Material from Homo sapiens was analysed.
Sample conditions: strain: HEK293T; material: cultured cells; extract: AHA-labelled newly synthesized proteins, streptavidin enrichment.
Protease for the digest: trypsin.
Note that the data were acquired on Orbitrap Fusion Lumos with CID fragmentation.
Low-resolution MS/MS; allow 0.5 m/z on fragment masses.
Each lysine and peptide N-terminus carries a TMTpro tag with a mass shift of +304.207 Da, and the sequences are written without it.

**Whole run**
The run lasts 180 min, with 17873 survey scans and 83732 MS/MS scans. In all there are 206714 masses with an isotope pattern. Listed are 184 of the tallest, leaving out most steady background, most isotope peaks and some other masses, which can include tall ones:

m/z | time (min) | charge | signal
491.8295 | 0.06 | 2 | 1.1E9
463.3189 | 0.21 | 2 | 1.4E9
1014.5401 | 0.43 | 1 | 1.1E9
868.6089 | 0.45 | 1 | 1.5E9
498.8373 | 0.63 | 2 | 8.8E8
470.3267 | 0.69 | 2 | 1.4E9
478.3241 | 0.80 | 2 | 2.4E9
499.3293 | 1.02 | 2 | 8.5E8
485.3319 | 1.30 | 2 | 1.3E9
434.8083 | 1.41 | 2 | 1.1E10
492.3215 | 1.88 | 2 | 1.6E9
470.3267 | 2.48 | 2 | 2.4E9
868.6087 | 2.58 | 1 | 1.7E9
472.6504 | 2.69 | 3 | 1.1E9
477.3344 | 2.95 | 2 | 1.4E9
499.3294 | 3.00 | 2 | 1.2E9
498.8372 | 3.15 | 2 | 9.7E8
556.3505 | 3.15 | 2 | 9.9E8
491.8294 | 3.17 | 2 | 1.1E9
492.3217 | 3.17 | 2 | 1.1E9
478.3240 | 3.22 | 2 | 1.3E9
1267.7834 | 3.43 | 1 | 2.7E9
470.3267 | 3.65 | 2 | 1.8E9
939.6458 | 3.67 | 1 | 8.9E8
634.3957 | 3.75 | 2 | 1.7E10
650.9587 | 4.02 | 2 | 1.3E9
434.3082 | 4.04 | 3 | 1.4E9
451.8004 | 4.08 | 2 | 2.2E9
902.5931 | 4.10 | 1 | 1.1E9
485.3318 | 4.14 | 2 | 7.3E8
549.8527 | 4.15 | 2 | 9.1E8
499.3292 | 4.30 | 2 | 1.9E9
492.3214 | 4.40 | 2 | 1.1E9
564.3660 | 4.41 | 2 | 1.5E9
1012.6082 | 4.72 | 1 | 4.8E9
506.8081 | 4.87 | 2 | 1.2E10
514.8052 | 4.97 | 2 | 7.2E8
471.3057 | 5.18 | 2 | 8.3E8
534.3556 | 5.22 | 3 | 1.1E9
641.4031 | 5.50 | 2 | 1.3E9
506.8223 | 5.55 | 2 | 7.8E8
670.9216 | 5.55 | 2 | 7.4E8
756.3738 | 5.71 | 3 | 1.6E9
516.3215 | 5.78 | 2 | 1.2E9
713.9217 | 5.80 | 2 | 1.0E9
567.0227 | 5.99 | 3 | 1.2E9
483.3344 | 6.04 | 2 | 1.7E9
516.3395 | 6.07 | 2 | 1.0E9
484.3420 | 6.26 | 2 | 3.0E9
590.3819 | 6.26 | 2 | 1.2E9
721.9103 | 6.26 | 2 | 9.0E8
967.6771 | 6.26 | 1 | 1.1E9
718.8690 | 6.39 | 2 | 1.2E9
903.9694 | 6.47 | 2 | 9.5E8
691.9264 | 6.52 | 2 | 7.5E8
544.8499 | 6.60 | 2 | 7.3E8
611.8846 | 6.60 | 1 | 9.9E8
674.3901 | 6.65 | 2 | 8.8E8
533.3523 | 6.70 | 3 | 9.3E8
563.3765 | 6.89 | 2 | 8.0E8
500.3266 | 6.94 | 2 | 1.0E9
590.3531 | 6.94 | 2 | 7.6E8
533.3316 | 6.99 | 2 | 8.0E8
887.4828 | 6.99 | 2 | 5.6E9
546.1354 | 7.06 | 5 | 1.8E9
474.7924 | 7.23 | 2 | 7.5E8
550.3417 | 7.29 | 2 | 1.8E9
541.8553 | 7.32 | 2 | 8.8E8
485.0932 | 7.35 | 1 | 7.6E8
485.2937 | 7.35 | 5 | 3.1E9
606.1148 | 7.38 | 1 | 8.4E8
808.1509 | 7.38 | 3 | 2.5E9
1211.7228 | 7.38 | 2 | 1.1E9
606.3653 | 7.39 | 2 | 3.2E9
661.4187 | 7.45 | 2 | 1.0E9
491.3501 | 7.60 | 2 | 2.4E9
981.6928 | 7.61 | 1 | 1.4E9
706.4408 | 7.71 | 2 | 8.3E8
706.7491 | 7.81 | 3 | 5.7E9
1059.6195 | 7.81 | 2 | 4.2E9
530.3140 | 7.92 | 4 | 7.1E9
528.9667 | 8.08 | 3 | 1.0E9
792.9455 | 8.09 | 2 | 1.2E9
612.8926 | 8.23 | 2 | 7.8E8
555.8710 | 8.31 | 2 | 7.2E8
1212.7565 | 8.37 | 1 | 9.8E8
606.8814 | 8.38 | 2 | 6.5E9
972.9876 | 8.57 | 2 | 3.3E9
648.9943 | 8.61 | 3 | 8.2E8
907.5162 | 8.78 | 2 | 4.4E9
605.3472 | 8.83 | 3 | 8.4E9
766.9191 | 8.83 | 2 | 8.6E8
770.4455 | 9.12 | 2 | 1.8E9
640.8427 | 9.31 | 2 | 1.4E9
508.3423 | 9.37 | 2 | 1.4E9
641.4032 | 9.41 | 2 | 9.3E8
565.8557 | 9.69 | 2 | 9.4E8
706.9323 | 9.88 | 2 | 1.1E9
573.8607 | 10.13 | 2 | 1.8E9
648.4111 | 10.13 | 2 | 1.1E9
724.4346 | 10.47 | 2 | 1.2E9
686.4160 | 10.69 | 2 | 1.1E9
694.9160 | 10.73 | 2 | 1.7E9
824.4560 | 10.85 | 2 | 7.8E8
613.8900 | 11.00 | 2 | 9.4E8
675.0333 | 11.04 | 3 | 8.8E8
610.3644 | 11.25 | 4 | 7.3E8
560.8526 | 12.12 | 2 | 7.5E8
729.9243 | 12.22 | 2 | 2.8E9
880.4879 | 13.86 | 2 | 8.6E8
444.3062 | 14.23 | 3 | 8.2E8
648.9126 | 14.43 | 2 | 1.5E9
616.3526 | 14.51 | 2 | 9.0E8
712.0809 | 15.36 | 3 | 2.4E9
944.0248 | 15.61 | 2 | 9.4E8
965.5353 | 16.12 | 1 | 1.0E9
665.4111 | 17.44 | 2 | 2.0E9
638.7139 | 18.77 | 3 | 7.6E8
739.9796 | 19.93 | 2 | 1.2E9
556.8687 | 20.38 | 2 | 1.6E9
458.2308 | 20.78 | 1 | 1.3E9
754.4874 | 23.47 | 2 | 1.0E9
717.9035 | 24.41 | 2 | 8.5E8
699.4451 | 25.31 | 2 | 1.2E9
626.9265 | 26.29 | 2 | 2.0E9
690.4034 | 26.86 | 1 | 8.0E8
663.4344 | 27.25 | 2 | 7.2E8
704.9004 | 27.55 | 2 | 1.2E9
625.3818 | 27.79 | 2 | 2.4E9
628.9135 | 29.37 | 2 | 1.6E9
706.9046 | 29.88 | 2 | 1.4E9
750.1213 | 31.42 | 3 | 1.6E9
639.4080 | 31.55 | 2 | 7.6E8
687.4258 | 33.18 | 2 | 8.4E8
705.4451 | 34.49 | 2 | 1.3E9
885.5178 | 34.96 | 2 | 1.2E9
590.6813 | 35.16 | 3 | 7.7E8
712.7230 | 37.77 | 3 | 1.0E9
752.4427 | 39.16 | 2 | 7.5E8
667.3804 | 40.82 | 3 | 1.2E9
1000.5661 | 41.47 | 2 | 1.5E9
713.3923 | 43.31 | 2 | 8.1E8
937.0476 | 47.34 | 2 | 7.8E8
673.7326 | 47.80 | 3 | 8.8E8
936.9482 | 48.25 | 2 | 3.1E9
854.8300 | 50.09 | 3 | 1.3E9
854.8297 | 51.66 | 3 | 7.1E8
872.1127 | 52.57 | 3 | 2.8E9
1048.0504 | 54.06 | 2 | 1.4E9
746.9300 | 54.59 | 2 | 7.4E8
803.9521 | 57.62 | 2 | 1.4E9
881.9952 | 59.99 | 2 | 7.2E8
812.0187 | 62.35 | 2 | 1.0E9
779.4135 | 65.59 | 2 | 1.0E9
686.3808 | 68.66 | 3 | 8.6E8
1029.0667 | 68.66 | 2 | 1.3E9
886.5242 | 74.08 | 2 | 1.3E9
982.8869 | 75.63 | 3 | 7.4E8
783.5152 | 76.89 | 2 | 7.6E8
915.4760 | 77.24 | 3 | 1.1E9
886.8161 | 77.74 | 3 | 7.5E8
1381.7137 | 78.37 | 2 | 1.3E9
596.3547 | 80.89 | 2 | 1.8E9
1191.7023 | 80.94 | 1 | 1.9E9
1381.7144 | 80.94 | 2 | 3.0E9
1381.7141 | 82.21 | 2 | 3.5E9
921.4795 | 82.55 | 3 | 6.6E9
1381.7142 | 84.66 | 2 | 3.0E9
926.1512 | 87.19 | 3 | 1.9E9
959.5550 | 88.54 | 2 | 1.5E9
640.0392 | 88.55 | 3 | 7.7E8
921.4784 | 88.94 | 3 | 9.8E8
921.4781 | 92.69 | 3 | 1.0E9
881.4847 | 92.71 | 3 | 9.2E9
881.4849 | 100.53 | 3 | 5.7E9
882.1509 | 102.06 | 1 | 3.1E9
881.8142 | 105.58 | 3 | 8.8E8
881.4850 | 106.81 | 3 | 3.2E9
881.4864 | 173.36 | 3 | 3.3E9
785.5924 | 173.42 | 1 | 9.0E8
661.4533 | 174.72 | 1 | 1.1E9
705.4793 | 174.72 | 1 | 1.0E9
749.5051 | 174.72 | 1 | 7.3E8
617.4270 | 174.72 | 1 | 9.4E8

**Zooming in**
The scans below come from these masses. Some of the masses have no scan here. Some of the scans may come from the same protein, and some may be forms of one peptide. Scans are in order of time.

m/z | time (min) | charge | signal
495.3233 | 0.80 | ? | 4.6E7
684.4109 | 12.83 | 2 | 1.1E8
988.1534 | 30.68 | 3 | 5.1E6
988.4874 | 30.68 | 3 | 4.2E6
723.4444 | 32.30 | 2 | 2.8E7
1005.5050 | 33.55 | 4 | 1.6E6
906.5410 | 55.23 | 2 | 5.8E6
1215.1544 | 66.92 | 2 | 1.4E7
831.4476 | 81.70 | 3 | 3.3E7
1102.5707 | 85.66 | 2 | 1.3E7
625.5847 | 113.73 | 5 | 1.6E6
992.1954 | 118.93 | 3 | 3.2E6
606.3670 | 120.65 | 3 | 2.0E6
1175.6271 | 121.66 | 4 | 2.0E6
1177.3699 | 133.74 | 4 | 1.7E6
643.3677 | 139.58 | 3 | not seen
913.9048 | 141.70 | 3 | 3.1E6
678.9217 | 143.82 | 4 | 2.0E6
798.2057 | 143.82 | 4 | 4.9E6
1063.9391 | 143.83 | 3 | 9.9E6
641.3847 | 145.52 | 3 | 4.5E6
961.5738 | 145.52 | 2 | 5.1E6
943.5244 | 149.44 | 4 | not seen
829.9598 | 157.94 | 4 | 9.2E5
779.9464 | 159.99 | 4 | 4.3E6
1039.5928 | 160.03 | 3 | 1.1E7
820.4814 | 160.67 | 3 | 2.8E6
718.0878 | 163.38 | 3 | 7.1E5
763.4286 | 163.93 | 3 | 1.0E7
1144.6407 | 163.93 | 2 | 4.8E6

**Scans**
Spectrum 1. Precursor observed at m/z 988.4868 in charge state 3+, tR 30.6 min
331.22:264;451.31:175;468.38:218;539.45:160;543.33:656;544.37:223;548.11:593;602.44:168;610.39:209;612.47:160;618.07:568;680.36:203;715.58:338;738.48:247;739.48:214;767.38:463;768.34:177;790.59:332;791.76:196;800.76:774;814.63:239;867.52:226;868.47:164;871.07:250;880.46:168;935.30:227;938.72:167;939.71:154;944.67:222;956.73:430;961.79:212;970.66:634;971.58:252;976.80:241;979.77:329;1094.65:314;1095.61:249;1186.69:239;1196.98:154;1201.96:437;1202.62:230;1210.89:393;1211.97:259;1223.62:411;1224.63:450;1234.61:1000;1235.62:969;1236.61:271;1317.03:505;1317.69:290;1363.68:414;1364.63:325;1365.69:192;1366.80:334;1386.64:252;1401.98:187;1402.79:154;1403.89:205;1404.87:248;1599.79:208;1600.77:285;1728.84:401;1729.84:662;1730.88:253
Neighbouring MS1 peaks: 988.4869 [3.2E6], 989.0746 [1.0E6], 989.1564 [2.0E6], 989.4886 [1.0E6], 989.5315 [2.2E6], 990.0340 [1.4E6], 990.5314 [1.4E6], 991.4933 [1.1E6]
Peak identities: 331.22 [y(3)+] | 543.33 [y(5)+] | 680.36 [y(6)+] | 767.38 [y(7)+] | 880.46 [y(8)+] | 871.07 [y(15)++] | 935.30 [y(16)++] | 468.38 [b(1)+] | 539.45 [b(2)+] | 610.39 [b(3)+] | 738.48 [b(4)+] | 867.52 [b(5)+] | 1094.65 [b(7)+] | 1223.62 [b(8)+] | 612.47 [b(8)++] | 1386.64 [b(9)+] | 1599.79 [b(11)+] | 800.76 [b(11)++] | 1728.84 [b(12)+] | 1210.89 [b(18)++] | 1317.03 [b(20)++] | 1366.80 [b(21)++] | 618.07 [y(11)++ or y(16)-H2O+++] | 544.37 [y(5)+ isotope] | 768.34 [y(7)+ isotope] | 1095.61 [b(7)+ isotope]
Interpretation: YAAQENLEYNVEPQ[Deamidated]EISHPDVGR
Reliability: 0.40
Alternative assignments: YAAQENLEYN[Deamidated]VEPQEISHPDVGR (confidence 0.35); YAAQENLEYNVEPQEISHPDVGR as its M+1 isotope (confidence 0.10); something else (confidence 0.15)
From: F-box only protein 21 (FBXO21, O94952)

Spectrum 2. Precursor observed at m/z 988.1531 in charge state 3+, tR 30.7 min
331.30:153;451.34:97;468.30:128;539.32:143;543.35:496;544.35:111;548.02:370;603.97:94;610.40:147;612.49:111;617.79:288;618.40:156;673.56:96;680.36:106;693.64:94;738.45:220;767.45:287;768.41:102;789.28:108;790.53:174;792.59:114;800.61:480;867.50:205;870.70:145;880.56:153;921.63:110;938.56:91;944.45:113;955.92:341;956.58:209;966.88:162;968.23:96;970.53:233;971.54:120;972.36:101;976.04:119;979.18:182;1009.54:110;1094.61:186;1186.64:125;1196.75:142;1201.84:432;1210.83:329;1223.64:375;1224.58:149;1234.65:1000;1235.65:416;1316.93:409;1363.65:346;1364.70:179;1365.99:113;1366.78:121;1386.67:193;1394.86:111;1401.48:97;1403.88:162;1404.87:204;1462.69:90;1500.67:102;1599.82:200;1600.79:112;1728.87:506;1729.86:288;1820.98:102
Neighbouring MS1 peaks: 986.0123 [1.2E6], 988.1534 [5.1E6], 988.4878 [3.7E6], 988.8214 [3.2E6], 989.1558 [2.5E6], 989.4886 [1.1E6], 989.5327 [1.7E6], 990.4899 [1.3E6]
Peak identities: 331.30 [y(3)+] | 543.35 [y(5)+] | 680.36 [y(6)+] | 767.45 [y(7)+] | 880.56 [y(8)+] | 1009.54 [y(9)+] | 1234.65 [y(11)+] | 617.79 [y(11)++] | 1363.65 [y(12)+] | 1462.69 [y(13)+] | 789.28 [y(14)++] | 870.70 [y(15)++] | 468.30 [b(1)+] | 539.32 [b(2)+] | 610.40 [b(3)+] | 738.45 [b(4)+] | 867.50 [b(5)+] | 1094.61 [b(7)+] | 548.02 [b(7)++] | 1223.64 [b(8)+] | 612.49 [b(8)++] | 1386.67 [b(9)+] | 1500.67 [b(10)+] | 1599.82 [b(11)+] | 800.61 [b(11)++] | 1728.87 [b(12)+] | 1210.83 [b(18)++] | 1316.93 [b(20)++] | 1394.86 [b(22)++] | 673.56 [y(12)-H2O++] | 1201.84 [b(18)-H2O++] | 544.35 [y(5)+ isotope] | 768.41 [y(7)+ isotope] | 1224.58 [b(8)+ isotope] | 1235.65 [y(11)+ isotope] | 1364.70 [y(12)+ isotope] | 1600.79 [b(11)+ isotope] | 1729.86 [b(12)+ isotope]
Interpretation: YAAQENLEYNVEPQEISHPDVGR
Reliability: 0.99
From: F-box only protein 21 (FBXO21, O94952)

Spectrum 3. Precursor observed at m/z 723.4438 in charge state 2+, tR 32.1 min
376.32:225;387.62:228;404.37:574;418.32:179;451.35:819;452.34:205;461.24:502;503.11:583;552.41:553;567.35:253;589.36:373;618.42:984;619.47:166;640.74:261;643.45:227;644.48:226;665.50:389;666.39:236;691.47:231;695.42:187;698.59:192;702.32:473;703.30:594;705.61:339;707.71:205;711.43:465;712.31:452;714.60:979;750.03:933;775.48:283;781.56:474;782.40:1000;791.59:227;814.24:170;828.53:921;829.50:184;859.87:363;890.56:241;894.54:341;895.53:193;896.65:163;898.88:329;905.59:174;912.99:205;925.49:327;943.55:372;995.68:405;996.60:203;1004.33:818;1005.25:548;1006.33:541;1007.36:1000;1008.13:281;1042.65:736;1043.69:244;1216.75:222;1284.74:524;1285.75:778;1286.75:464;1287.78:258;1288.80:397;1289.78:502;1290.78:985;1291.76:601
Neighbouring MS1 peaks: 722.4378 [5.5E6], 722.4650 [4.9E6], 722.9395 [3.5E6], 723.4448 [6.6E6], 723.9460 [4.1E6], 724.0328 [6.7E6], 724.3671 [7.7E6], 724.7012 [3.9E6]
Peak identities: 451.35 [y(1)+] | 552.41 [y(2)+] | 665.50 [y(3)+] | 828.53 [y(4)+] | 943.55 [y(5)+] | 1042.65 [y(6)+] | 404.37 [b(1)+] | 618.42 [b(3)+] | 781.56 [b(4)+] | 894.54 [b(5)+] | 995.68 [b(6)+] | 376.32 [a(1)+] | 714.60 [prec-H2O++] | 452.34 [y(1)+ isotope] | 619.47 [b(3)+ isotope] | 829.50 [y(4)+ isotope] | 895.53 [b(5)+ isotope] | 996.60 [b(6)+ isotope] | 1043.69 [y(6)+ isotope]
Interpretation: VVDYLTK
Reliability: 0.99
From: 5'-nucleotidase domain-containing protein 1 (NT5DC1, Q5TFE4)

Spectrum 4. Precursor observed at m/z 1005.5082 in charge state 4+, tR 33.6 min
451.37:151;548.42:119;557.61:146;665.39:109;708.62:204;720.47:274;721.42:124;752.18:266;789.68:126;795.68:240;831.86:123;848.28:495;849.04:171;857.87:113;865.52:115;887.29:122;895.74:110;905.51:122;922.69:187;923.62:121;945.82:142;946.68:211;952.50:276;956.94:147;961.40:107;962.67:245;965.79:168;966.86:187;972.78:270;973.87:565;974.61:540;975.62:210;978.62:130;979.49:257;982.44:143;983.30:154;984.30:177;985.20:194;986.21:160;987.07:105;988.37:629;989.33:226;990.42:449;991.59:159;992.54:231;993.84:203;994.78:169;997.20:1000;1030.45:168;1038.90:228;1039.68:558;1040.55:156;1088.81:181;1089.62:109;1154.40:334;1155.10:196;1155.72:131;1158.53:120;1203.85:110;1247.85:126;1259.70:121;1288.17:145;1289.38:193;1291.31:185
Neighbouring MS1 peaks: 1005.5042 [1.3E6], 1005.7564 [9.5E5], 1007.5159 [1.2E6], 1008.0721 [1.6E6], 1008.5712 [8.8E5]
Peak identities: 451.37 [y(1)+] | 708.62 [y(7)++] | 795.68 [y(9)++] | 1088.81 [y(15)++] | 1154.40 [y(16)++] | 1203.85 [y(17)++] | 922.69 [b(15)++ or b(6)+]
Interpretation: ETASQTTSSEISSVMVGETEASSSSQDKDK
Reliability: 0.90
From: Serine/threonine-protein phosphatase 4 regulatory subunit 2 (PPP4R2, Q9NY27)

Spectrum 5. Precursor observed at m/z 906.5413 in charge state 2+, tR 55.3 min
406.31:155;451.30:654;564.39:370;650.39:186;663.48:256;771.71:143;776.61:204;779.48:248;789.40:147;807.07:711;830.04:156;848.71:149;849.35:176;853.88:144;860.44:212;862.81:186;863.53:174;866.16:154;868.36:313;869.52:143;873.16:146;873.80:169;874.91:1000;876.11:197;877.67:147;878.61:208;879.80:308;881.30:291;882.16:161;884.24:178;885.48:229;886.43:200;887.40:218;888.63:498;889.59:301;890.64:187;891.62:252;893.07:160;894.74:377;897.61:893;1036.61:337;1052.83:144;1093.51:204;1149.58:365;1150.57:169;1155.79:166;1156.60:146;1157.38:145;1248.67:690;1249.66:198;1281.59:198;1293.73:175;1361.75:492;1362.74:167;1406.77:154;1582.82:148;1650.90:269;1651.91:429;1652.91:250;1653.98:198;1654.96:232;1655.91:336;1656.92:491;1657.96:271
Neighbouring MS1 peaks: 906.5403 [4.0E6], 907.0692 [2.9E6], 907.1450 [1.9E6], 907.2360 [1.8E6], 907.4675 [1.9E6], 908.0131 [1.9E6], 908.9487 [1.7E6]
Peak identities: 451.30 [y(1)+] | 564.39 [y(2)+] | 663.48 [y(3)+] | 776.61 [y(4)+] | 1293.73 [y(8)+] | 1406.77 [y(9)+] | 406.31 [b(1)+] | 650.39 [b(3)+] | 779.48 [b(4)+] | 1036.61 [b(6)+] | 1149.58 [b(7)+] | 1248.67 [b(8)+] | 1361.75 [b(9)+] | 897.61 [prec-H2O++] | 1150.57 [b(7)+ isotope] | 1249.66 [b(8)+ isotope] | 1362.74 [b(9)+ isotope]
Interpretation: TIMEEQLVLK
Reliability: 0.99
From: Complex I assembly factor ACAD9, mitochondrial (ACAD9, Q9H845)

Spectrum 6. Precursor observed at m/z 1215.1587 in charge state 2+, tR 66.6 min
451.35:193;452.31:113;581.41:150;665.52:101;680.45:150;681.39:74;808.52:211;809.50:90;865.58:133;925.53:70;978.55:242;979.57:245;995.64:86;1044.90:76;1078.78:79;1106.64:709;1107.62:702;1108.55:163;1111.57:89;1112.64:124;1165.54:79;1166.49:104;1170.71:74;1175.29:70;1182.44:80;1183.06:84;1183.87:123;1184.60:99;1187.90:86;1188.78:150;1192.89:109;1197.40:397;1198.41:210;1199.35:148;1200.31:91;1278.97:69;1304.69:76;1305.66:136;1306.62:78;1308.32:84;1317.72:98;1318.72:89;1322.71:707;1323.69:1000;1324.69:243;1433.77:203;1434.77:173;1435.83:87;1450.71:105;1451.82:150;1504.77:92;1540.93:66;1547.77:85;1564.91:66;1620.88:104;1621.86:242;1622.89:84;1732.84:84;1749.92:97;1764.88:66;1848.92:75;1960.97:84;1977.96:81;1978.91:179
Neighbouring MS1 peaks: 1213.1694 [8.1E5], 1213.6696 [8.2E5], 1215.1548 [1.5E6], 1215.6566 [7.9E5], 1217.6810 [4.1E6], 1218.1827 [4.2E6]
Peak identities: 451.35 [y(1)+] | 665.52 [y(3)+] | 925.53 [y(5)+] | 1111.57 [y(7)+] | 1322.71 [y(9)+] | 1450.71 [y(10)+] | 1620.88 [y(12)+] | 452.31 [b(1)+] | 581.41 [b(2)+] | 680.45 [b(3)+] | 808.52 [b(4)+] | 865.58 [b(5)+] | 978.55 [b(6)+] | 1106.64 [b(7)+] | 1317.72 [b(9)+] | 1977.96 [b(15)+] | 1304.69 [y(9)-H2O+] | 1305.66 [y(9)-NH3+] | 1433.77 [y(10)-NH3+] | 1960.97 [b(15)-NH3+] | 1078.78 [a(7)+] | 681.39 [b(3)+ isotope] | 809.50 [b(4)+ isotope] | 1306.62 [y(9)-NH3+ isotope] | 1318.72 [b(9)+ isotope] | 1434.77 [y(10)-NH3+ isotope]
Interpretation: FEVQGLQPNGEEMTLK as its M+1 isotope
Reliability: 0.90
From: Ubiquitin-like modifier-activating enzyme 1 (UBA1, P22314)

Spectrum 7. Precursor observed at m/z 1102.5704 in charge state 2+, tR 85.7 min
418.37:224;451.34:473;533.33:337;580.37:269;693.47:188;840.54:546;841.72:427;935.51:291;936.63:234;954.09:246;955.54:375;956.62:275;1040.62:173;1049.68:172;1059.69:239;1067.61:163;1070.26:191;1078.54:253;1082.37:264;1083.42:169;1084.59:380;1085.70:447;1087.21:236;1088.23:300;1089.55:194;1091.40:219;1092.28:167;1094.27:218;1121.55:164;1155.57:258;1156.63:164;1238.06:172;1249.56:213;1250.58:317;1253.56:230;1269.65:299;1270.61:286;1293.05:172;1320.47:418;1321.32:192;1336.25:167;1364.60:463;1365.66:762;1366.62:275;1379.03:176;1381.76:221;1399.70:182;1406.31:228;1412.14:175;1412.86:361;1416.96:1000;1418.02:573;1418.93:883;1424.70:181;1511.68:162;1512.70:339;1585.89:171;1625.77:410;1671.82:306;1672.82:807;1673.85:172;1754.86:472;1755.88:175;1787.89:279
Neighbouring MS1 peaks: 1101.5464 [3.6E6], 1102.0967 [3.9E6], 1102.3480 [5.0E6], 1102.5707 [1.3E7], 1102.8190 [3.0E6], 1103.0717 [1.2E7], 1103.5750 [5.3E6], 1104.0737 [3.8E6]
Peak identities: 451.34 [y(1)+] | 580.37 [y(2)+] | 693.47 [y(3)+] | 840.54 [y(4)+] | 955.54 [y(5)+] | 1084.59 [y(6)+] | 1155.57 [y(7)+] | 1269.65 [y(8)+] | 1671.82 [y(11)+] | 418.37 [b(1)+] | 533.33 [b(2)+] | 935.51 [b(5)+] | 1249.56 [b(8)+] | 1364.60 [b(9)+] | 1511.68 [b(10)+] | 1067.61 [y(6)-NH3+] | 1381.76 [y(9)-NH3+] | 956.62 [y(5)+ isotope] | 1156.63 [y(7)+ isotope] | 1270.61 [y(8)+ isotope]
Interpretation: IDSWENAEDFLEK
Reliability: 0.99
From: Nucleolar GTP-binding protein 2 (GNL2, Q13823)

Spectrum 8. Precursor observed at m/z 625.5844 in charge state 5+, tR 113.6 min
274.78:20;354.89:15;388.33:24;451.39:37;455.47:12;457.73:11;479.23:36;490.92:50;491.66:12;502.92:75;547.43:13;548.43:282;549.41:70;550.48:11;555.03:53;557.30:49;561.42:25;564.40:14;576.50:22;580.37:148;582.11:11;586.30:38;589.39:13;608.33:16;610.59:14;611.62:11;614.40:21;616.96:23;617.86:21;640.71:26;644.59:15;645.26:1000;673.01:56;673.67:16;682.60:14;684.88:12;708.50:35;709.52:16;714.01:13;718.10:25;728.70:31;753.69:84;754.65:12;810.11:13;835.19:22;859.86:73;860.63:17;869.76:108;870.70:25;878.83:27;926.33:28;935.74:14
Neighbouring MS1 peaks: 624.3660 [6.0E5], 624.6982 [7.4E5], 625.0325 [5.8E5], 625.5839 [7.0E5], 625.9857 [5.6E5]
Peak identities: 451.39 [y(1)+] | 548.43 [y(2)+] | 490.92 [y(3)++] | 555.03 [y(4)++] | 728.70 [y(7)++] | 718.10 [b(8)++] | 753.69 [b(9)++] | 835.19 [b(10)++] | 580.37 [b(5)-H2O++] | 869.76 [b(11)-H2O++] | 549.41 [y(2)+ isotope]
Interpretation: KVDIIADAAYSIFQKPK
Reliability: 0.99
From: Hydroxysteroid dehydrogenase-like protein 2 (HSDL2, Q6YN16)

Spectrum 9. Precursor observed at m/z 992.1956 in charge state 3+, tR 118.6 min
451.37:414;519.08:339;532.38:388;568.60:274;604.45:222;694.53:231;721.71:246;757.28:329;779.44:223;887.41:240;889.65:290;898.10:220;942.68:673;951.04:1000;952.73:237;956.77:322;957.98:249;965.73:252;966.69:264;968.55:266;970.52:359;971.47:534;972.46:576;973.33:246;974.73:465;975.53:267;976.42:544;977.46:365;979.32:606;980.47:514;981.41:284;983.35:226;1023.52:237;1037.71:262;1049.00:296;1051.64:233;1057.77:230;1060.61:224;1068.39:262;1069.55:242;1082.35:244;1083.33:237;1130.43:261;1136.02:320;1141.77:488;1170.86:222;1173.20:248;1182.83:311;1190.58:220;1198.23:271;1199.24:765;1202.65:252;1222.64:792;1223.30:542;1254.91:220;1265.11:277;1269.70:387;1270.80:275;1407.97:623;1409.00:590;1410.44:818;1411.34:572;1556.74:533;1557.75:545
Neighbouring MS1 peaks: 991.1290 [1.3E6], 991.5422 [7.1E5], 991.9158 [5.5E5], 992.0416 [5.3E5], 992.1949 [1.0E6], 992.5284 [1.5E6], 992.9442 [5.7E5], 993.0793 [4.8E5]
Peak identities: no assignments
Interpretation: none found

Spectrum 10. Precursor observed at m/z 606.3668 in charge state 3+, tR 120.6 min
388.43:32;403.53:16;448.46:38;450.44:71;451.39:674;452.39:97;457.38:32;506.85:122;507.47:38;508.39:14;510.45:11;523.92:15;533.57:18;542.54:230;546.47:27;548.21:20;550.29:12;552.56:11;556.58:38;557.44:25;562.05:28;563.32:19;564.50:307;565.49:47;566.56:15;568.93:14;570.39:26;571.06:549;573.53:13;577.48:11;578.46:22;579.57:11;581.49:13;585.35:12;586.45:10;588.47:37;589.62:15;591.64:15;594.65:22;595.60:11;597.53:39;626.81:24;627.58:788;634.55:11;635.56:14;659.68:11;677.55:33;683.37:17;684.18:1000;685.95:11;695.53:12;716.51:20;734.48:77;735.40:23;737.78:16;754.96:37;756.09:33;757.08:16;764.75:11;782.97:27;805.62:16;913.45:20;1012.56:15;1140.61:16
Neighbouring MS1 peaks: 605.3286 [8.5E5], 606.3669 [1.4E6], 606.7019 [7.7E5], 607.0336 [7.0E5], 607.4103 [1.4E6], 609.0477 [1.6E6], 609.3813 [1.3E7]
Peak identities: 451.39 [y(1)+] | 564.50 [y(2)+] | 677.55 [y(3)+] | 734.48 [y(4)+] | 913.45 [b(6)+] | 457.38 [b(6)++] | 506.85 [b(7)++] | 542.54 [b(8)++] | 571.06 [b(9)++] | 627.58 [b(10)++] | 684.18 [b(11)++] | 448.46 [b(6)-H2O++] | 562.05 [b(9)-H2O++] | 735.40 [y(4)+ isotope]
Interpretation: FSMGSVVAGLLK
Reliability: 0.99
From: Complex I assembly factor ACAD9, mitochondrial (ACAD9, Q9H845)

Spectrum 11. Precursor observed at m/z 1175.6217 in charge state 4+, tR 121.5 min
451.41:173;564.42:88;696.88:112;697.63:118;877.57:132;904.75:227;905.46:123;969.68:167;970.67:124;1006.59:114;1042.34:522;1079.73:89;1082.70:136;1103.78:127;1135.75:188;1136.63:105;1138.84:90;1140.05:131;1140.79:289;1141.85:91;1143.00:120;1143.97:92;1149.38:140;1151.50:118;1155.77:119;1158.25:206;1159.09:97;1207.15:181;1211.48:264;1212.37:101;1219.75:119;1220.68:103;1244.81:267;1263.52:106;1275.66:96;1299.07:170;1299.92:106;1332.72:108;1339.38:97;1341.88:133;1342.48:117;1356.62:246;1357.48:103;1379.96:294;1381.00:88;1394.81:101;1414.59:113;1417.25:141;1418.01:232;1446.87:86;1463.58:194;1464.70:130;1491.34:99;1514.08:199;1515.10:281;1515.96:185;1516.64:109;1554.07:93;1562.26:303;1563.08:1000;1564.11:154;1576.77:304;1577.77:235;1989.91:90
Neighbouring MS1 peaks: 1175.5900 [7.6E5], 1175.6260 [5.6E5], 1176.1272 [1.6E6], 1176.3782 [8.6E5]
Peak identities: 451.41 [y(1)+] | 564.42 [y(2)+] | 969.68 [y(5)+] | 1082.70 [y(6)+] | 1219.75 [y(7)+] | 1140.05 [y(17)++] | 1356.62 [y(18)++] | 904.75 [y(18)+++] | 1514.08 [y(21)++] | 1562.26 [y(22)++] | 1042.34 [y(22)+++] | 1079.73 [y(23)+++] | 1394.81 [y(31)+++] | 877.57 [b(5)+] | 1006.59 [b(6)+] | 1135.75 [b(7)+] | 1263.52 [b(8)+] | 1576.77 [b(11)+] | 1211.48 [b(16)++] | 1299.07 [b(29)+++] | 1341.88 [b(30)+++] | 1417.25 [b(32)+++] | 970.67 [y(5)+ isotope] | 1136.63 [b(7)+ isotope] | 1220.68 [y(7)+ isotope] | 1577.77 [b(11)+ isotope]
Interpretation: TLENDEEQEALPSLDKPGWYSQGNAVHLYELLK
Reliability: 0.99
From: 5'-nucleotidase domain-containing protein 1 (NT5DC1, Q5TFE4)

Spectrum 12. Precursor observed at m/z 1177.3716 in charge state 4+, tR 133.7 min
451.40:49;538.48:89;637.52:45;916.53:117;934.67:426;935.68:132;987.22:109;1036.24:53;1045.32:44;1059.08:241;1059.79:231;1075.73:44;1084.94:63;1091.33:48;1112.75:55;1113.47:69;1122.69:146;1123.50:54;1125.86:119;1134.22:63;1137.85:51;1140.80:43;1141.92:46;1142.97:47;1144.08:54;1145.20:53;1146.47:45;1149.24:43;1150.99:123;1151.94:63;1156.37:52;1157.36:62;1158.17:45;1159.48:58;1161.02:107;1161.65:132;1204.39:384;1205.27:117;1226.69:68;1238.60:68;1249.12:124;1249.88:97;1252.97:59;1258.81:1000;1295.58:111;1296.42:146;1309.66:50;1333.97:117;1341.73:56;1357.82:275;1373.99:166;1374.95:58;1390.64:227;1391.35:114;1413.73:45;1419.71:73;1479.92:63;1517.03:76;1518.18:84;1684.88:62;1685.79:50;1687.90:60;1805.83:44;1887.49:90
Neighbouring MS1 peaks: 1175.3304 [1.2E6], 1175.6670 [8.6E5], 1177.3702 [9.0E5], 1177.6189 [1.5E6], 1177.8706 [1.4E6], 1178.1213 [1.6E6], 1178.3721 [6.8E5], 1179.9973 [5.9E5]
Peak identities: 451.40 [y(1)+] | 538.48 [y(2)+] | 637.52 [y(3)+] | 934.67 [y(6)+] | 1226.69 [y(8)+] | 1341.73 [y(9)+] | 1045.32 [y(15)++] | 1295.58 [y(20)++] | 1238.60 [b(8)+] | 1684.88 [b(12)+] | 1059.08 [b(13)++] | 1373.99 [b(19)++] | 1479.92 [b(21)++] | 987.22 [b(21)+++] | 1122.69 [b(24)+++] | 1161.02 [b(25)+++] | 1333.97 [b(29)+++] | 1390.64 [b(31)+++] | 916.53 [y(6)-H2O+ or b(19)+++] | 1204.39 [b(16)++ or b(26)+++] | 935.68 [y(6)+ isotope] | 1685.79 [b(12)+ isotope]
Interpretation: EEGIENFDVYAIKPGHPLQPDFFLDEYPEAVSK
Reliability: 0.90
From: Hydroxysteroid dehydrogenase-like protein 2 (HSDL2, Q6YN16)

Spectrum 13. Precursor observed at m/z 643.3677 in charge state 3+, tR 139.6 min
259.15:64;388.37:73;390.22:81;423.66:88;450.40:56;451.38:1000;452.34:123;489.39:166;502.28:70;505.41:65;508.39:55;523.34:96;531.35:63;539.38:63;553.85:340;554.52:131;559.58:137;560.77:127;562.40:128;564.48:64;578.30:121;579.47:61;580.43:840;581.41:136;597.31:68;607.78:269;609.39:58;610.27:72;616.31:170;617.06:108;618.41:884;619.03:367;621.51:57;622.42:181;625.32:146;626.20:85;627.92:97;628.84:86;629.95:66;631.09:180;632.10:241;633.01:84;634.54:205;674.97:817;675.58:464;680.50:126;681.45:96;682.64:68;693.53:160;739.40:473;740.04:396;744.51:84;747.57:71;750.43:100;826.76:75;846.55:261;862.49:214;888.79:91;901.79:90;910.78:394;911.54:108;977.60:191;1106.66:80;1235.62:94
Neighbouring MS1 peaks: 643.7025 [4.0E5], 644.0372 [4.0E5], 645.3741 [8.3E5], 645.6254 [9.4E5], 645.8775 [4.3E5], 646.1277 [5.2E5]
Peak identities: 451.38 [y(1)+] | 580.43 [y(2)+] | 693.53 [y(3)+] | 531.35 [b(2)+] | 747.57 [b(4)+] | 846.55 [b(5)+] | 423.66 [b(5)++] | 977.60 [b(6)+] | 489.39 [b(6)++] | 1106.66 [b(7)+] | 553.85 [b(7)++] | 1235.62 [b(8)+] | 674.97 [b(9)++] | 739.40 [b(10)++] | 562.40 [y(2)-H2O+] | 609.39 [b(8)-H2O++] | 618.41 [b(3)+ or b(8)++] | 452.34 [y(1)+ isotope] | 581.41 [y(2)+ isotope]
Interpretation: LLSEVMEELEK
Reliability: 0.99
From: Intraflagellar transport protein 57 homolog (IFT57, Q9NWB7)

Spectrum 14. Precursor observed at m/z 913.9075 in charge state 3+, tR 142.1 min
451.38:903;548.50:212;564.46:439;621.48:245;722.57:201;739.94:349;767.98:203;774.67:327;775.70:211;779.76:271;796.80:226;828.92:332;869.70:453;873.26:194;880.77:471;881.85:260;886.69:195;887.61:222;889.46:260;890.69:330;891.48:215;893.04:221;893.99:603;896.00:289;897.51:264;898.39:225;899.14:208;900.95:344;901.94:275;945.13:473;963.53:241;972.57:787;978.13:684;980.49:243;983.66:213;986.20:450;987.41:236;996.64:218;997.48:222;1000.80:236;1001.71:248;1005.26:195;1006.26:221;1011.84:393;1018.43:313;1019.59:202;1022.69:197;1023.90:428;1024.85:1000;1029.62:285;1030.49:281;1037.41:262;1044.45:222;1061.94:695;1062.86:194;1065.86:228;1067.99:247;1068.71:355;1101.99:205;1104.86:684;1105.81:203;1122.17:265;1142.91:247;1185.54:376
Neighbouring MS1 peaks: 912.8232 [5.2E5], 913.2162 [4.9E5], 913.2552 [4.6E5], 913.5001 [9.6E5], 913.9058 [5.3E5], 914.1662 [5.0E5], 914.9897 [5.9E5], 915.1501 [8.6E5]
Peak identities: no assignments
Interpretation: unknown

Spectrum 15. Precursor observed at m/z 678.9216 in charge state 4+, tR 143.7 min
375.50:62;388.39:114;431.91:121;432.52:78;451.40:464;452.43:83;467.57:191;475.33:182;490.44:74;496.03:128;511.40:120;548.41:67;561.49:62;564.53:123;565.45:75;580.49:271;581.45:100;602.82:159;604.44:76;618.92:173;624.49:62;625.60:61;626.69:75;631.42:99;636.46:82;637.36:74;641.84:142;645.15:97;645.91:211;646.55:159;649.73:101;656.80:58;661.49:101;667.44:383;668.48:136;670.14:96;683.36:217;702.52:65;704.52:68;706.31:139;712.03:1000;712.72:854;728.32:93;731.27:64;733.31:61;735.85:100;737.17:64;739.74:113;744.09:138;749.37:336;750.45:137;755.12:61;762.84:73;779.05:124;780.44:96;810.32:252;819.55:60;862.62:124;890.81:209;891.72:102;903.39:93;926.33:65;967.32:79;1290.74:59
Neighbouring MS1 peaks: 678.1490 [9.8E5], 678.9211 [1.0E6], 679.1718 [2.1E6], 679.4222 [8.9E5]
Peak identities: 451.40 [y(1)+] | 580.49 [y(2)+] | 667.44 [y(3)+] | 780.44 [y(4)+] | 1290.74 [y(8)+] | 645.91 [y(8)++] | 890.81 [y(10)++] | 926.33 [y(11)++] | 565.45 [b(2)+] | 636.46 [b(3)+] | 749.37 [b(4)+] | 862.62 [b(5)+] | 496.03 [b(7)++] | 712.03 [b(8)++] | 810.32 [b(10)++] | 903.39 [b(11)++] | 967.32 [b(12)++] | 452.43 [y(1)+ isotope] | 581.45 [y(2)+ isotope] | 668.48 [y(3)+ isotope] | 750.45 [b(4)+ isotope]
Interpretation: IFALLAGKPVWQLSEK
Reliability: 0.99
From: Nuclear pore complex protein Nup98-Nup96 (NUP98, P52948)

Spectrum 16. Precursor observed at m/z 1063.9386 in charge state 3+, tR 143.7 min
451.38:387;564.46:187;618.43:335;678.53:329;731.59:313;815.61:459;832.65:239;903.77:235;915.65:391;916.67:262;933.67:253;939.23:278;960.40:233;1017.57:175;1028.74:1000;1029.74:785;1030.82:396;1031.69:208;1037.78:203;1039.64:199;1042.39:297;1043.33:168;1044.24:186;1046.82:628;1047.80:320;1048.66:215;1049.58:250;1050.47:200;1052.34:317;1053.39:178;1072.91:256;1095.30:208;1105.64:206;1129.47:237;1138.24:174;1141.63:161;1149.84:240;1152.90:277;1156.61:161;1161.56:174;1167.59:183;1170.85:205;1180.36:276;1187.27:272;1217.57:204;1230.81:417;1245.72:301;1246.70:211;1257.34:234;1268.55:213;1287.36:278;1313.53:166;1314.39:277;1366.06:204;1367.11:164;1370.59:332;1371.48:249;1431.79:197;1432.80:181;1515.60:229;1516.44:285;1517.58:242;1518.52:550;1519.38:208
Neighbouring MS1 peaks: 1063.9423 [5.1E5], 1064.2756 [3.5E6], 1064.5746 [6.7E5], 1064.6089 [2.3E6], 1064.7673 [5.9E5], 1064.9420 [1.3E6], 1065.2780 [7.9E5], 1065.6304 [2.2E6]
Peak identities: 451.38 [y(1)+] | 564.46 [y(2)+] | 678.53 [y(3)+] | 815.61 [y(4)+] | 1029.74 [y(6)+] | 1245.72 [y(8)+] | 1431.79 [y(9)+] | 903.77 [y(13)++] | 960.40 [y(14)++] | 1072.91 [y(16)++] | 1129.47 [y(17)++] | 618.43 [b(3)+] | 731.59 [b(4)+] | 832.65 [b(5)+] | 933.67 [b(6)+] | 1046.82 [b(7)+] | 1370.59 [b(22)++] | 1170.85 [y(18)-H2O++] | 915.65 [b(6)-H2O+] | 1028.74 [b(7)-H2O+] | 916.67 [b(6)-H2O+ isotope] | 1030.82 [y(6)+ isotope] | 1047.80 [b(7)+ isotope] | 1246.70 [y(8)+ isotope] | 1432.80 [y(9)+ isotope]
Interpretation: SLLLTTIPQIGSTEWSETLHNLK
Reliability: 0.99
From: S-methyl-5'-thioadenosine phosphorylase (MTAP, Q13126)

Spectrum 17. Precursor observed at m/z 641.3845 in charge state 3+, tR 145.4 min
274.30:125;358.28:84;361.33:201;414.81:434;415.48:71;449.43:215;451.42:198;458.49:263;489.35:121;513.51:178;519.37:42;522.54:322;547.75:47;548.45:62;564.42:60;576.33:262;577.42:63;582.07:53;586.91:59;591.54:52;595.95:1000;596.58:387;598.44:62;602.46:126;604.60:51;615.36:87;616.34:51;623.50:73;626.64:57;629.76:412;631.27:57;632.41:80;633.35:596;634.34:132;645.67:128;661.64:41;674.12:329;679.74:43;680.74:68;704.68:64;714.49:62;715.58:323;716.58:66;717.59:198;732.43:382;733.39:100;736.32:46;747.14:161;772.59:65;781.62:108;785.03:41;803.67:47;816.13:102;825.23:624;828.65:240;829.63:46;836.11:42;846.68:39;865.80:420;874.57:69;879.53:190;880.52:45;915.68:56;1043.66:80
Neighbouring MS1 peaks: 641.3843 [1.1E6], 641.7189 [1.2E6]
Peak identities: 274.30 [y(2)+] | 361.33 [y(3)+] | 576.33 [y(5)+] | 633.35 [y(6)+] | 732.43 [y(7)+] | 879.53 [y(8)+] | 547.75 [y(10)++] | 604.60 [y(11)++] | 602.46 [b(3)+] | 715.58 [b(4)+] | 828.65 [b(5)+] | 414.81 [b(5)++] | 915.68 [b(6)+] | 458.49 [b(6)++] | 1043.66 [b(7)+] | 522.54 [b(7)++] | 595.95 [b(8)++] | 645.67 [b(9)++] | 674.12 [b(10)++] | 781.62 [b(12)++] | 825.23 [b(13)++] | 874.57 [b(14)++] | 615.36 [y(6)-H2O+] | 714.49 [y(7)-H2O+] | 513.51 [b(7)-H2O++] | 586.91 [b(8)-H2O++] | 772.59 [b(12)-H2O++] | 816.13 [b(13)-H2O++] | 865.80 [b(14)-H2O++] | 489.35 [y(4)+ or b(2)+] | 717.59 [y(13)++ or b(11)++] | 577.42 [y(5)+ isotope] | 634.34 [y(6)+ isotope] | 716.58 [b(4)+ isotope] | 733.39 [y(7)+ isotope] | 829.63 [b(5)+ isotope] | 880.52 [y(8)+ isotope]
Interpretation: LALLLSQFVGSQSVR
Reliability: 0.99
From: Nuclear pore complex protein Nup98-Nup96 (NUP98, P52948)

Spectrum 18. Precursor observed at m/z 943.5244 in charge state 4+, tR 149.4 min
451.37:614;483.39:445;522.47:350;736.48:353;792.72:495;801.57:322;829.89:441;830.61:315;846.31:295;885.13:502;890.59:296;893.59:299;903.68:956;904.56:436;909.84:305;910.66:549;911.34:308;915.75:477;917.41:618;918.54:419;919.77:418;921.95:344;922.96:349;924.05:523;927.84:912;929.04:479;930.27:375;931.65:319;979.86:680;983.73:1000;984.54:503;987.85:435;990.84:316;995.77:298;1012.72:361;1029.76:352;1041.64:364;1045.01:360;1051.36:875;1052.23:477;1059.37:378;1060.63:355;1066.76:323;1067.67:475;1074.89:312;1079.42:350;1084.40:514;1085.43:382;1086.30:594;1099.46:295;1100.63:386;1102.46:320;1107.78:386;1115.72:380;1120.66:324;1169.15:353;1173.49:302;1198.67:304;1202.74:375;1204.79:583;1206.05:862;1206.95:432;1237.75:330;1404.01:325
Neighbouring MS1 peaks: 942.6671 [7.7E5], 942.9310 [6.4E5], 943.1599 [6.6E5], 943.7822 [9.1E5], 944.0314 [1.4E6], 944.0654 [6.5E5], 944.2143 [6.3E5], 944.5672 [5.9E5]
Peak identities: 451.37 [y(1)+] | 522.47 [y(2)+] | 736.48 [y(4)+] | 1120.66 [y(8)+] | 983.73 [y(17)++] | 1202.74 [y(21)++] | 1404.01 [y(25)++] | 483.39 [b(3)++] | 801.57 [b(9)++] | 903.68 [b(11)++]
Interpretation: KLDSLTTSFGFPVGAATLVDEVGVDVAK with a sodium ion in place of a proton (+21.982 Da) (unlocalised)
Reliability: 0.40
Alternative assignments: something else (confidence 0.60)
From: Trifunctional enzyme subunit alpha, mitochondrial (HADHA, P40939), if the peptide is right

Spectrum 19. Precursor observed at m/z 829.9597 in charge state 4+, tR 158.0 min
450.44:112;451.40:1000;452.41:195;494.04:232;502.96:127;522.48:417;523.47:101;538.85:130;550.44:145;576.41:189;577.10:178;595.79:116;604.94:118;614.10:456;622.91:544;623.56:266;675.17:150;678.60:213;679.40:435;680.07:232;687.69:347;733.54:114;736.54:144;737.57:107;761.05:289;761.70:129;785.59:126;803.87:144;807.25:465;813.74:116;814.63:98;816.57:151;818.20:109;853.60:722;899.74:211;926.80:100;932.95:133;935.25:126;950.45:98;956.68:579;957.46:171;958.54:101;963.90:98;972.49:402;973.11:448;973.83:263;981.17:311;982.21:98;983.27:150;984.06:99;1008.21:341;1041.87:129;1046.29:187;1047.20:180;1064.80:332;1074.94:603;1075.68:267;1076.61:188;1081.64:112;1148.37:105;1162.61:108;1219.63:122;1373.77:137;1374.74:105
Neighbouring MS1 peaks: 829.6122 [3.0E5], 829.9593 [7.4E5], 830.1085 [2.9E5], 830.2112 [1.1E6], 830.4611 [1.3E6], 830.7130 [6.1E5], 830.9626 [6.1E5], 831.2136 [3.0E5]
Peak identities: 451.40 [y(1)+] | 522.48 [y(2)+] | 736.54 [y(4)+] | 972.49 [y(17)++] | 1046.29 [y(18)++] | 1074.94 [y(19)++] | 1148.37 [y(20)++] | 733.54 [b(4)+] | 1373.77 [b(10)+] | 1041.87 [b(18)++] | 816.57 [b(5)-H2O+] | 983.27 [b(17)-H2O++] | 452.41 [y(1)+ isotope] | 523.47 [y(2)+ isotope] | 1374.74 [b(10)+ isotope]
Interpretation: LDSLTTSFGFPVGAATLVDEVGVDVAK
Reliability: 0.90
From: Trifunctional enzyme subunit alpha, mitochondrial (HADHA, P40939)

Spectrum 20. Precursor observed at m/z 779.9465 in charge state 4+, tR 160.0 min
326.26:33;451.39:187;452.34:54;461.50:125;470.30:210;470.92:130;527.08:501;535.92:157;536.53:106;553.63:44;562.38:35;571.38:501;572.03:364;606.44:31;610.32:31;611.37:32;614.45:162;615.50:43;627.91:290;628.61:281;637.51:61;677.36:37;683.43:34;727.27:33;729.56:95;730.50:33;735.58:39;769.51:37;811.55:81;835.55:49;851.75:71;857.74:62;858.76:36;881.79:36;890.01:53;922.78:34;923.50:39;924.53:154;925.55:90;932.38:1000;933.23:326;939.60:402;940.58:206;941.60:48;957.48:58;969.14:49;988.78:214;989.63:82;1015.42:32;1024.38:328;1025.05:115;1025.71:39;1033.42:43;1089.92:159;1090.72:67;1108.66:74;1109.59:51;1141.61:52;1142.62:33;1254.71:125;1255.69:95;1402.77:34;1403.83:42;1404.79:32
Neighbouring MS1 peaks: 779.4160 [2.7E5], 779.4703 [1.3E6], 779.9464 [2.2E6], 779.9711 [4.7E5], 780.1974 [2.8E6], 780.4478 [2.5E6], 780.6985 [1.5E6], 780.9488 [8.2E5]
Peak identities: 451.39 [y(1)+] | 614.45 [y(2)+] | 729.56 [y(3)+] | 939.60 [y(5)+] | 470.30 [y(5)++] | 527.08 [y(6)++] | 683.43 [y(9)++] | 932.38 [y(14)++] | 988.78 [y(15)++] | 1024.38 [y(16)++] | 606.44 [b(3)+] | 769.51 [b(4)+] | 957.48 [b(6)+] | 535.92 [b(7)++] | 1141.61 [b(8)+] | 571.38 [b(8)++] | 1254.71 [b(9)+] | 627.91 [b(9)++] | 1089.92 [b(18)++] | 452.34 [y(1)+ isotope] | 615.50 [y(2)+ isotope] | 730.50 [y(3)+ isotope] | 940.58 [y(5)+ isotope] | 1142.62 [b(8)+ isotope] | 1255.69 [b(9)+ isotope]
Interpretation: ISTYSTIAIPSIEAIAELPLDYK
Reliability: 0.99
From: 5'-nucleotidase domain-containing protein 1 (NT5DC1, Q5TFE4)

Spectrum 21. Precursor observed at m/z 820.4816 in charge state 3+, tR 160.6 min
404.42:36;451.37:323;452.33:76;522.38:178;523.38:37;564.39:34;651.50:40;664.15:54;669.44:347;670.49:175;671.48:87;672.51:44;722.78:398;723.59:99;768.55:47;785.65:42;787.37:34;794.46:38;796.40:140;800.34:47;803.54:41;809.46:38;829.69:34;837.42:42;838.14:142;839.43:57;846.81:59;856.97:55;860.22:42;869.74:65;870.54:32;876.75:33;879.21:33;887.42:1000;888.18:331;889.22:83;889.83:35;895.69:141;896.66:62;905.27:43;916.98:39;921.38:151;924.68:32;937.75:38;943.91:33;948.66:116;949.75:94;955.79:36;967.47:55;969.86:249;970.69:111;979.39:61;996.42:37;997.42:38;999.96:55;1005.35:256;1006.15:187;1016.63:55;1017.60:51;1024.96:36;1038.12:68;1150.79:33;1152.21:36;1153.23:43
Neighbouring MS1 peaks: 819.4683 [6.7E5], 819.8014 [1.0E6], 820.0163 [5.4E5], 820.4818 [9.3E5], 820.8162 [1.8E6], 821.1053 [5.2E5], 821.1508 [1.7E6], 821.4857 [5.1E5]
Peak identities: 451.37 [y(1)+] | 522.38 [y(2)+] | 669.44 [y(3)+] | 768.55 [y(4)+] | 1016.63 [y(6)+] | 879.21 [y(14)++] | 404.42 [b(1)+] | 722.78 [b(11)++] | 796.40 [b(12)++] | 969.86 [b(15)++] | 1005.35 [b(16)++] | 887.42 [b(14)-H2O++] | 452.33 [y(1)+ isotope] | 523.38 [y(2)+ isotope] | 670.49 [y(3)+ isotope]
Interpretation: VWITNGGLANIFTVFAK
Reliability: 0.90
From: Complex I assembly factor ACAD9, mitochondrial (ACAD9, Q9H845)

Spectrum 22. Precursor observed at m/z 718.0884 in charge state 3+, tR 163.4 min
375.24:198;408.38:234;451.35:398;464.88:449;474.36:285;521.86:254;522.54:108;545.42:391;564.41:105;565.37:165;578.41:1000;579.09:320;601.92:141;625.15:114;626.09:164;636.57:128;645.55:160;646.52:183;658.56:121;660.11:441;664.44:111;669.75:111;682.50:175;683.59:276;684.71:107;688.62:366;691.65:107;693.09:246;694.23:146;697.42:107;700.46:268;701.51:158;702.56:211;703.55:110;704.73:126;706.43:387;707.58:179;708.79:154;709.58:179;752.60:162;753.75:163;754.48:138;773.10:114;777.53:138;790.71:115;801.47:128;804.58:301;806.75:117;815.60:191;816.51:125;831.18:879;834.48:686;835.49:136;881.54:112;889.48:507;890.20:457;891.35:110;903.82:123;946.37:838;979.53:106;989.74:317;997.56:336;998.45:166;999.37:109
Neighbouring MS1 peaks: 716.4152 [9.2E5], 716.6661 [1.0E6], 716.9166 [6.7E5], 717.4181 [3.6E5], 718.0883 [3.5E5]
Peak identities: 375.24 [y(3)+] | 474.36 [y(4)+] | 545.42 [y(5)+] | 646.52 [y(6)+] | 777.53 [y(7)+] | 834.48 [y(8)+] | 997.56 [y(9)+] | 702.56 [b(4)+] | 815.60 [b(5)+] | 578.41 [b(8)++] | 660.11 [b(9)++] | 688.62 [b(10)++] | 804.58 [b(12)++] | 889.48 [b(14)++] | 946.37 [b(15)++] | 989.74 [b(16)++] | 703.55 [b(4)+ isotope] | 816.51 [b(5)+ isotope] | 835.49 [y(8)+ isotope] | 998.45 [y(9)+ isotope]
Interpretation: VANILINLYGMTAVLSR
Reliability: 0.99
From: Complex I assembly factor ACAD9, mitochondrial (ACAD9, Q9H845)

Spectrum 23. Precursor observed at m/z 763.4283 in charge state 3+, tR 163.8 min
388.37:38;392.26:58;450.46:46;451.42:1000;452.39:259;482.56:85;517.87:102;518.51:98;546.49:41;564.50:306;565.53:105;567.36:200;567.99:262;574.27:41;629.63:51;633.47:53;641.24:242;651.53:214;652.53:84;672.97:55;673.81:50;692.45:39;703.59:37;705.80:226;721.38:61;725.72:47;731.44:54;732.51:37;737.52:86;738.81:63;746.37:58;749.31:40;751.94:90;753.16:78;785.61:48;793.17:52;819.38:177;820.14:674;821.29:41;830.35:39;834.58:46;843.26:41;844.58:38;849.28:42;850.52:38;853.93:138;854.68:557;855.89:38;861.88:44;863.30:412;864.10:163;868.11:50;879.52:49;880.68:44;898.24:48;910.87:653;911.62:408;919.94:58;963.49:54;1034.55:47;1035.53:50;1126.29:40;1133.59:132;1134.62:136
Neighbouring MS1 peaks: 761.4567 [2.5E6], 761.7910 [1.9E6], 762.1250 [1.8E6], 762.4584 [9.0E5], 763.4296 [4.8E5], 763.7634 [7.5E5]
Peak identities: 451.42 [y(1)+] | 564.50 [y(2)+] | 651.53 [y(3)+] | 879.52 [y(5)+] | 721.38 [b(4)+] | 834.58 [b(5)+] | 963.49 [b(6)+] | 482.56 [b(6)++] | 1034.55 [b(7)+] | 517.87 [b(7)++] | 1133.59 [b(8)+] | 567.36 [b(8)++] | 641.24 [b(9)++] | 705.80 [b(10)++] | 819.38 [b(12)++] | 863.30 [b(13)++] | 546.49 [y(2)-H2O+] | 633.47 [y(3)-H2O+] | 853.93 [b(13)-H2O++] | 910.87 [b(14)-H2O++] | 452.39 [y(1)+ isotope] | 565.53 [y(2)+ isotope] | 652.53 [y(3)+ isotope]
Interpretation: ADMVIEAVFEDLSLK
Reliability: 0.99
From: Trifunctional enzyme subunit alpha, mitochondrial (HADHA, P40939)

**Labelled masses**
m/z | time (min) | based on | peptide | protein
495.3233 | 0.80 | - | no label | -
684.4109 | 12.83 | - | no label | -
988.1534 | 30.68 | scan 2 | YAAQENLEYNVEPQEISHPDVGR | FBXO21
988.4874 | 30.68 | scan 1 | YAAQENLEYNVEPQ[Deamidated]EISHPDVGR (modification uncertain) | FBXO21
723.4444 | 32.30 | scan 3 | VVDYLTK | NT5DC1
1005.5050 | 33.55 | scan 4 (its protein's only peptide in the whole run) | ETASQTTSSEISSVMVGETEASSSSQDKDK | PPP4R2 (rests on one peptide)
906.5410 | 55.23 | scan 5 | TIMEEQLVLK | ACAD9
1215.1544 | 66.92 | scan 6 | FEVQGLQPNGEEMTLK as its M+1 isotope | UBA1
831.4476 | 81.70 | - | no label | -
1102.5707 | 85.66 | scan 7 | IDSWENAEDFLEK | GNL2
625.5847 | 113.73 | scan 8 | KVDIIADAAYSIFQKPK | HSDL2
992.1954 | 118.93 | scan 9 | no label | -
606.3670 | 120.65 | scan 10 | FSMGSVVAGLLK | ACAD9
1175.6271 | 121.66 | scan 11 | TLENDEEQEALPSLDKPGWYSQGNAVHLYELLK | NT5DC1
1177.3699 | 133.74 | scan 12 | EEGIENFDVYAIKPGHPLQPDFFLDEYPEAVSK | HSDL2
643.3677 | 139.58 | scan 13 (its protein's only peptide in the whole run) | LLSEVMEELEK | IFT57 (rests on one peptide)
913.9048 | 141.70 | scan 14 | no label | -
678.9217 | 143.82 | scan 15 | IFALLAGKPVWQLSEK | NUP98
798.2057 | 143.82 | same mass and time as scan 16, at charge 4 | SLLLTTIPQIGSTEWSETLHNLK | MTAP
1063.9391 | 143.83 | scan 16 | SLLLTTIPQIGSTEWSETLHNLK | MTAP
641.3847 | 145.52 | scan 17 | LALLLSQFVGSQSVR | NUP98
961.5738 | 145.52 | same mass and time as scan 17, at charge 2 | LALLLSQFVGSQSVR | NUP98
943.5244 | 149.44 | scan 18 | KLDSLTTSFGFPVGAATLVDEVGVDVAK with a sodium ion in place of a proton (+21.982 Da); the site is not settled (only a guess) | HADHA, if the peptide is right
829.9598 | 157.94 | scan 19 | LDSLTTSFGFPVGAATLVDEVGVDVAK | HADHA
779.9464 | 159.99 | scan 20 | ISTYSTIAIPSIEAIAELPLDYK | NT5DC1
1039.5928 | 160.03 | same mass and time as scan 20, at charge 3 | ISTYSTIAIPSIEAIAELPLDYK | NT5DC1
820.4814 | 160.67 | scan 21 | VWITNGGLANIFTVFAK | ACAD9
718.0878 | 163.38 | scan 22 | VANILINLYGMTAVLSR | ACAD9
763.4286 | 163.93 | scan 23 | ADMVIEAVFEDLSLK | HADHA
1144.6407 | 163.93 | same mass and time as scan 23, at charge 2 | ADMVIEAVFEDLSLK | HADHA

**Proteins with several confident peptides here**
- Scans 3, 11 and 20: 3 peptides of 5'-nucleotidase domain-containing protein 1 (NT5DC1, Q5TFE4). These scans cover residues 142-148, 266-298 and 402-424 of its 455 residues.
- Scans 5, 10, 21 and 22: 4 peptides of Complex I assembly factor ACAD9, mitochondrial (ACAD9, Q9H845). These scans cover residues 212-228, 305-316, 522-531 and 533-549 of its 621 residues.
- Scans 8 and 12: 2 peptides of Hydroxysteroid dehydrogenase-like protein 2 (HSDL2, Q6YN16). These scans cover residues 220-236 and 251-283 of its 418 residues.
- Scans 15 and 17: 2 peptides of Nuclear pore complex protein Nup98-Nup96 (NUP98, P52948). These scans cover residues 1358-1372 and 1398-1413 of its 1817 residues.
- Scans 19 and 23: 2 peptides of Trifunctional enzyme subunit alpha, mitochondrial (HADHA, P40939). These scans cover residues 441-455 and 571-597 of its 763 residues. Scan 18 may belong here too.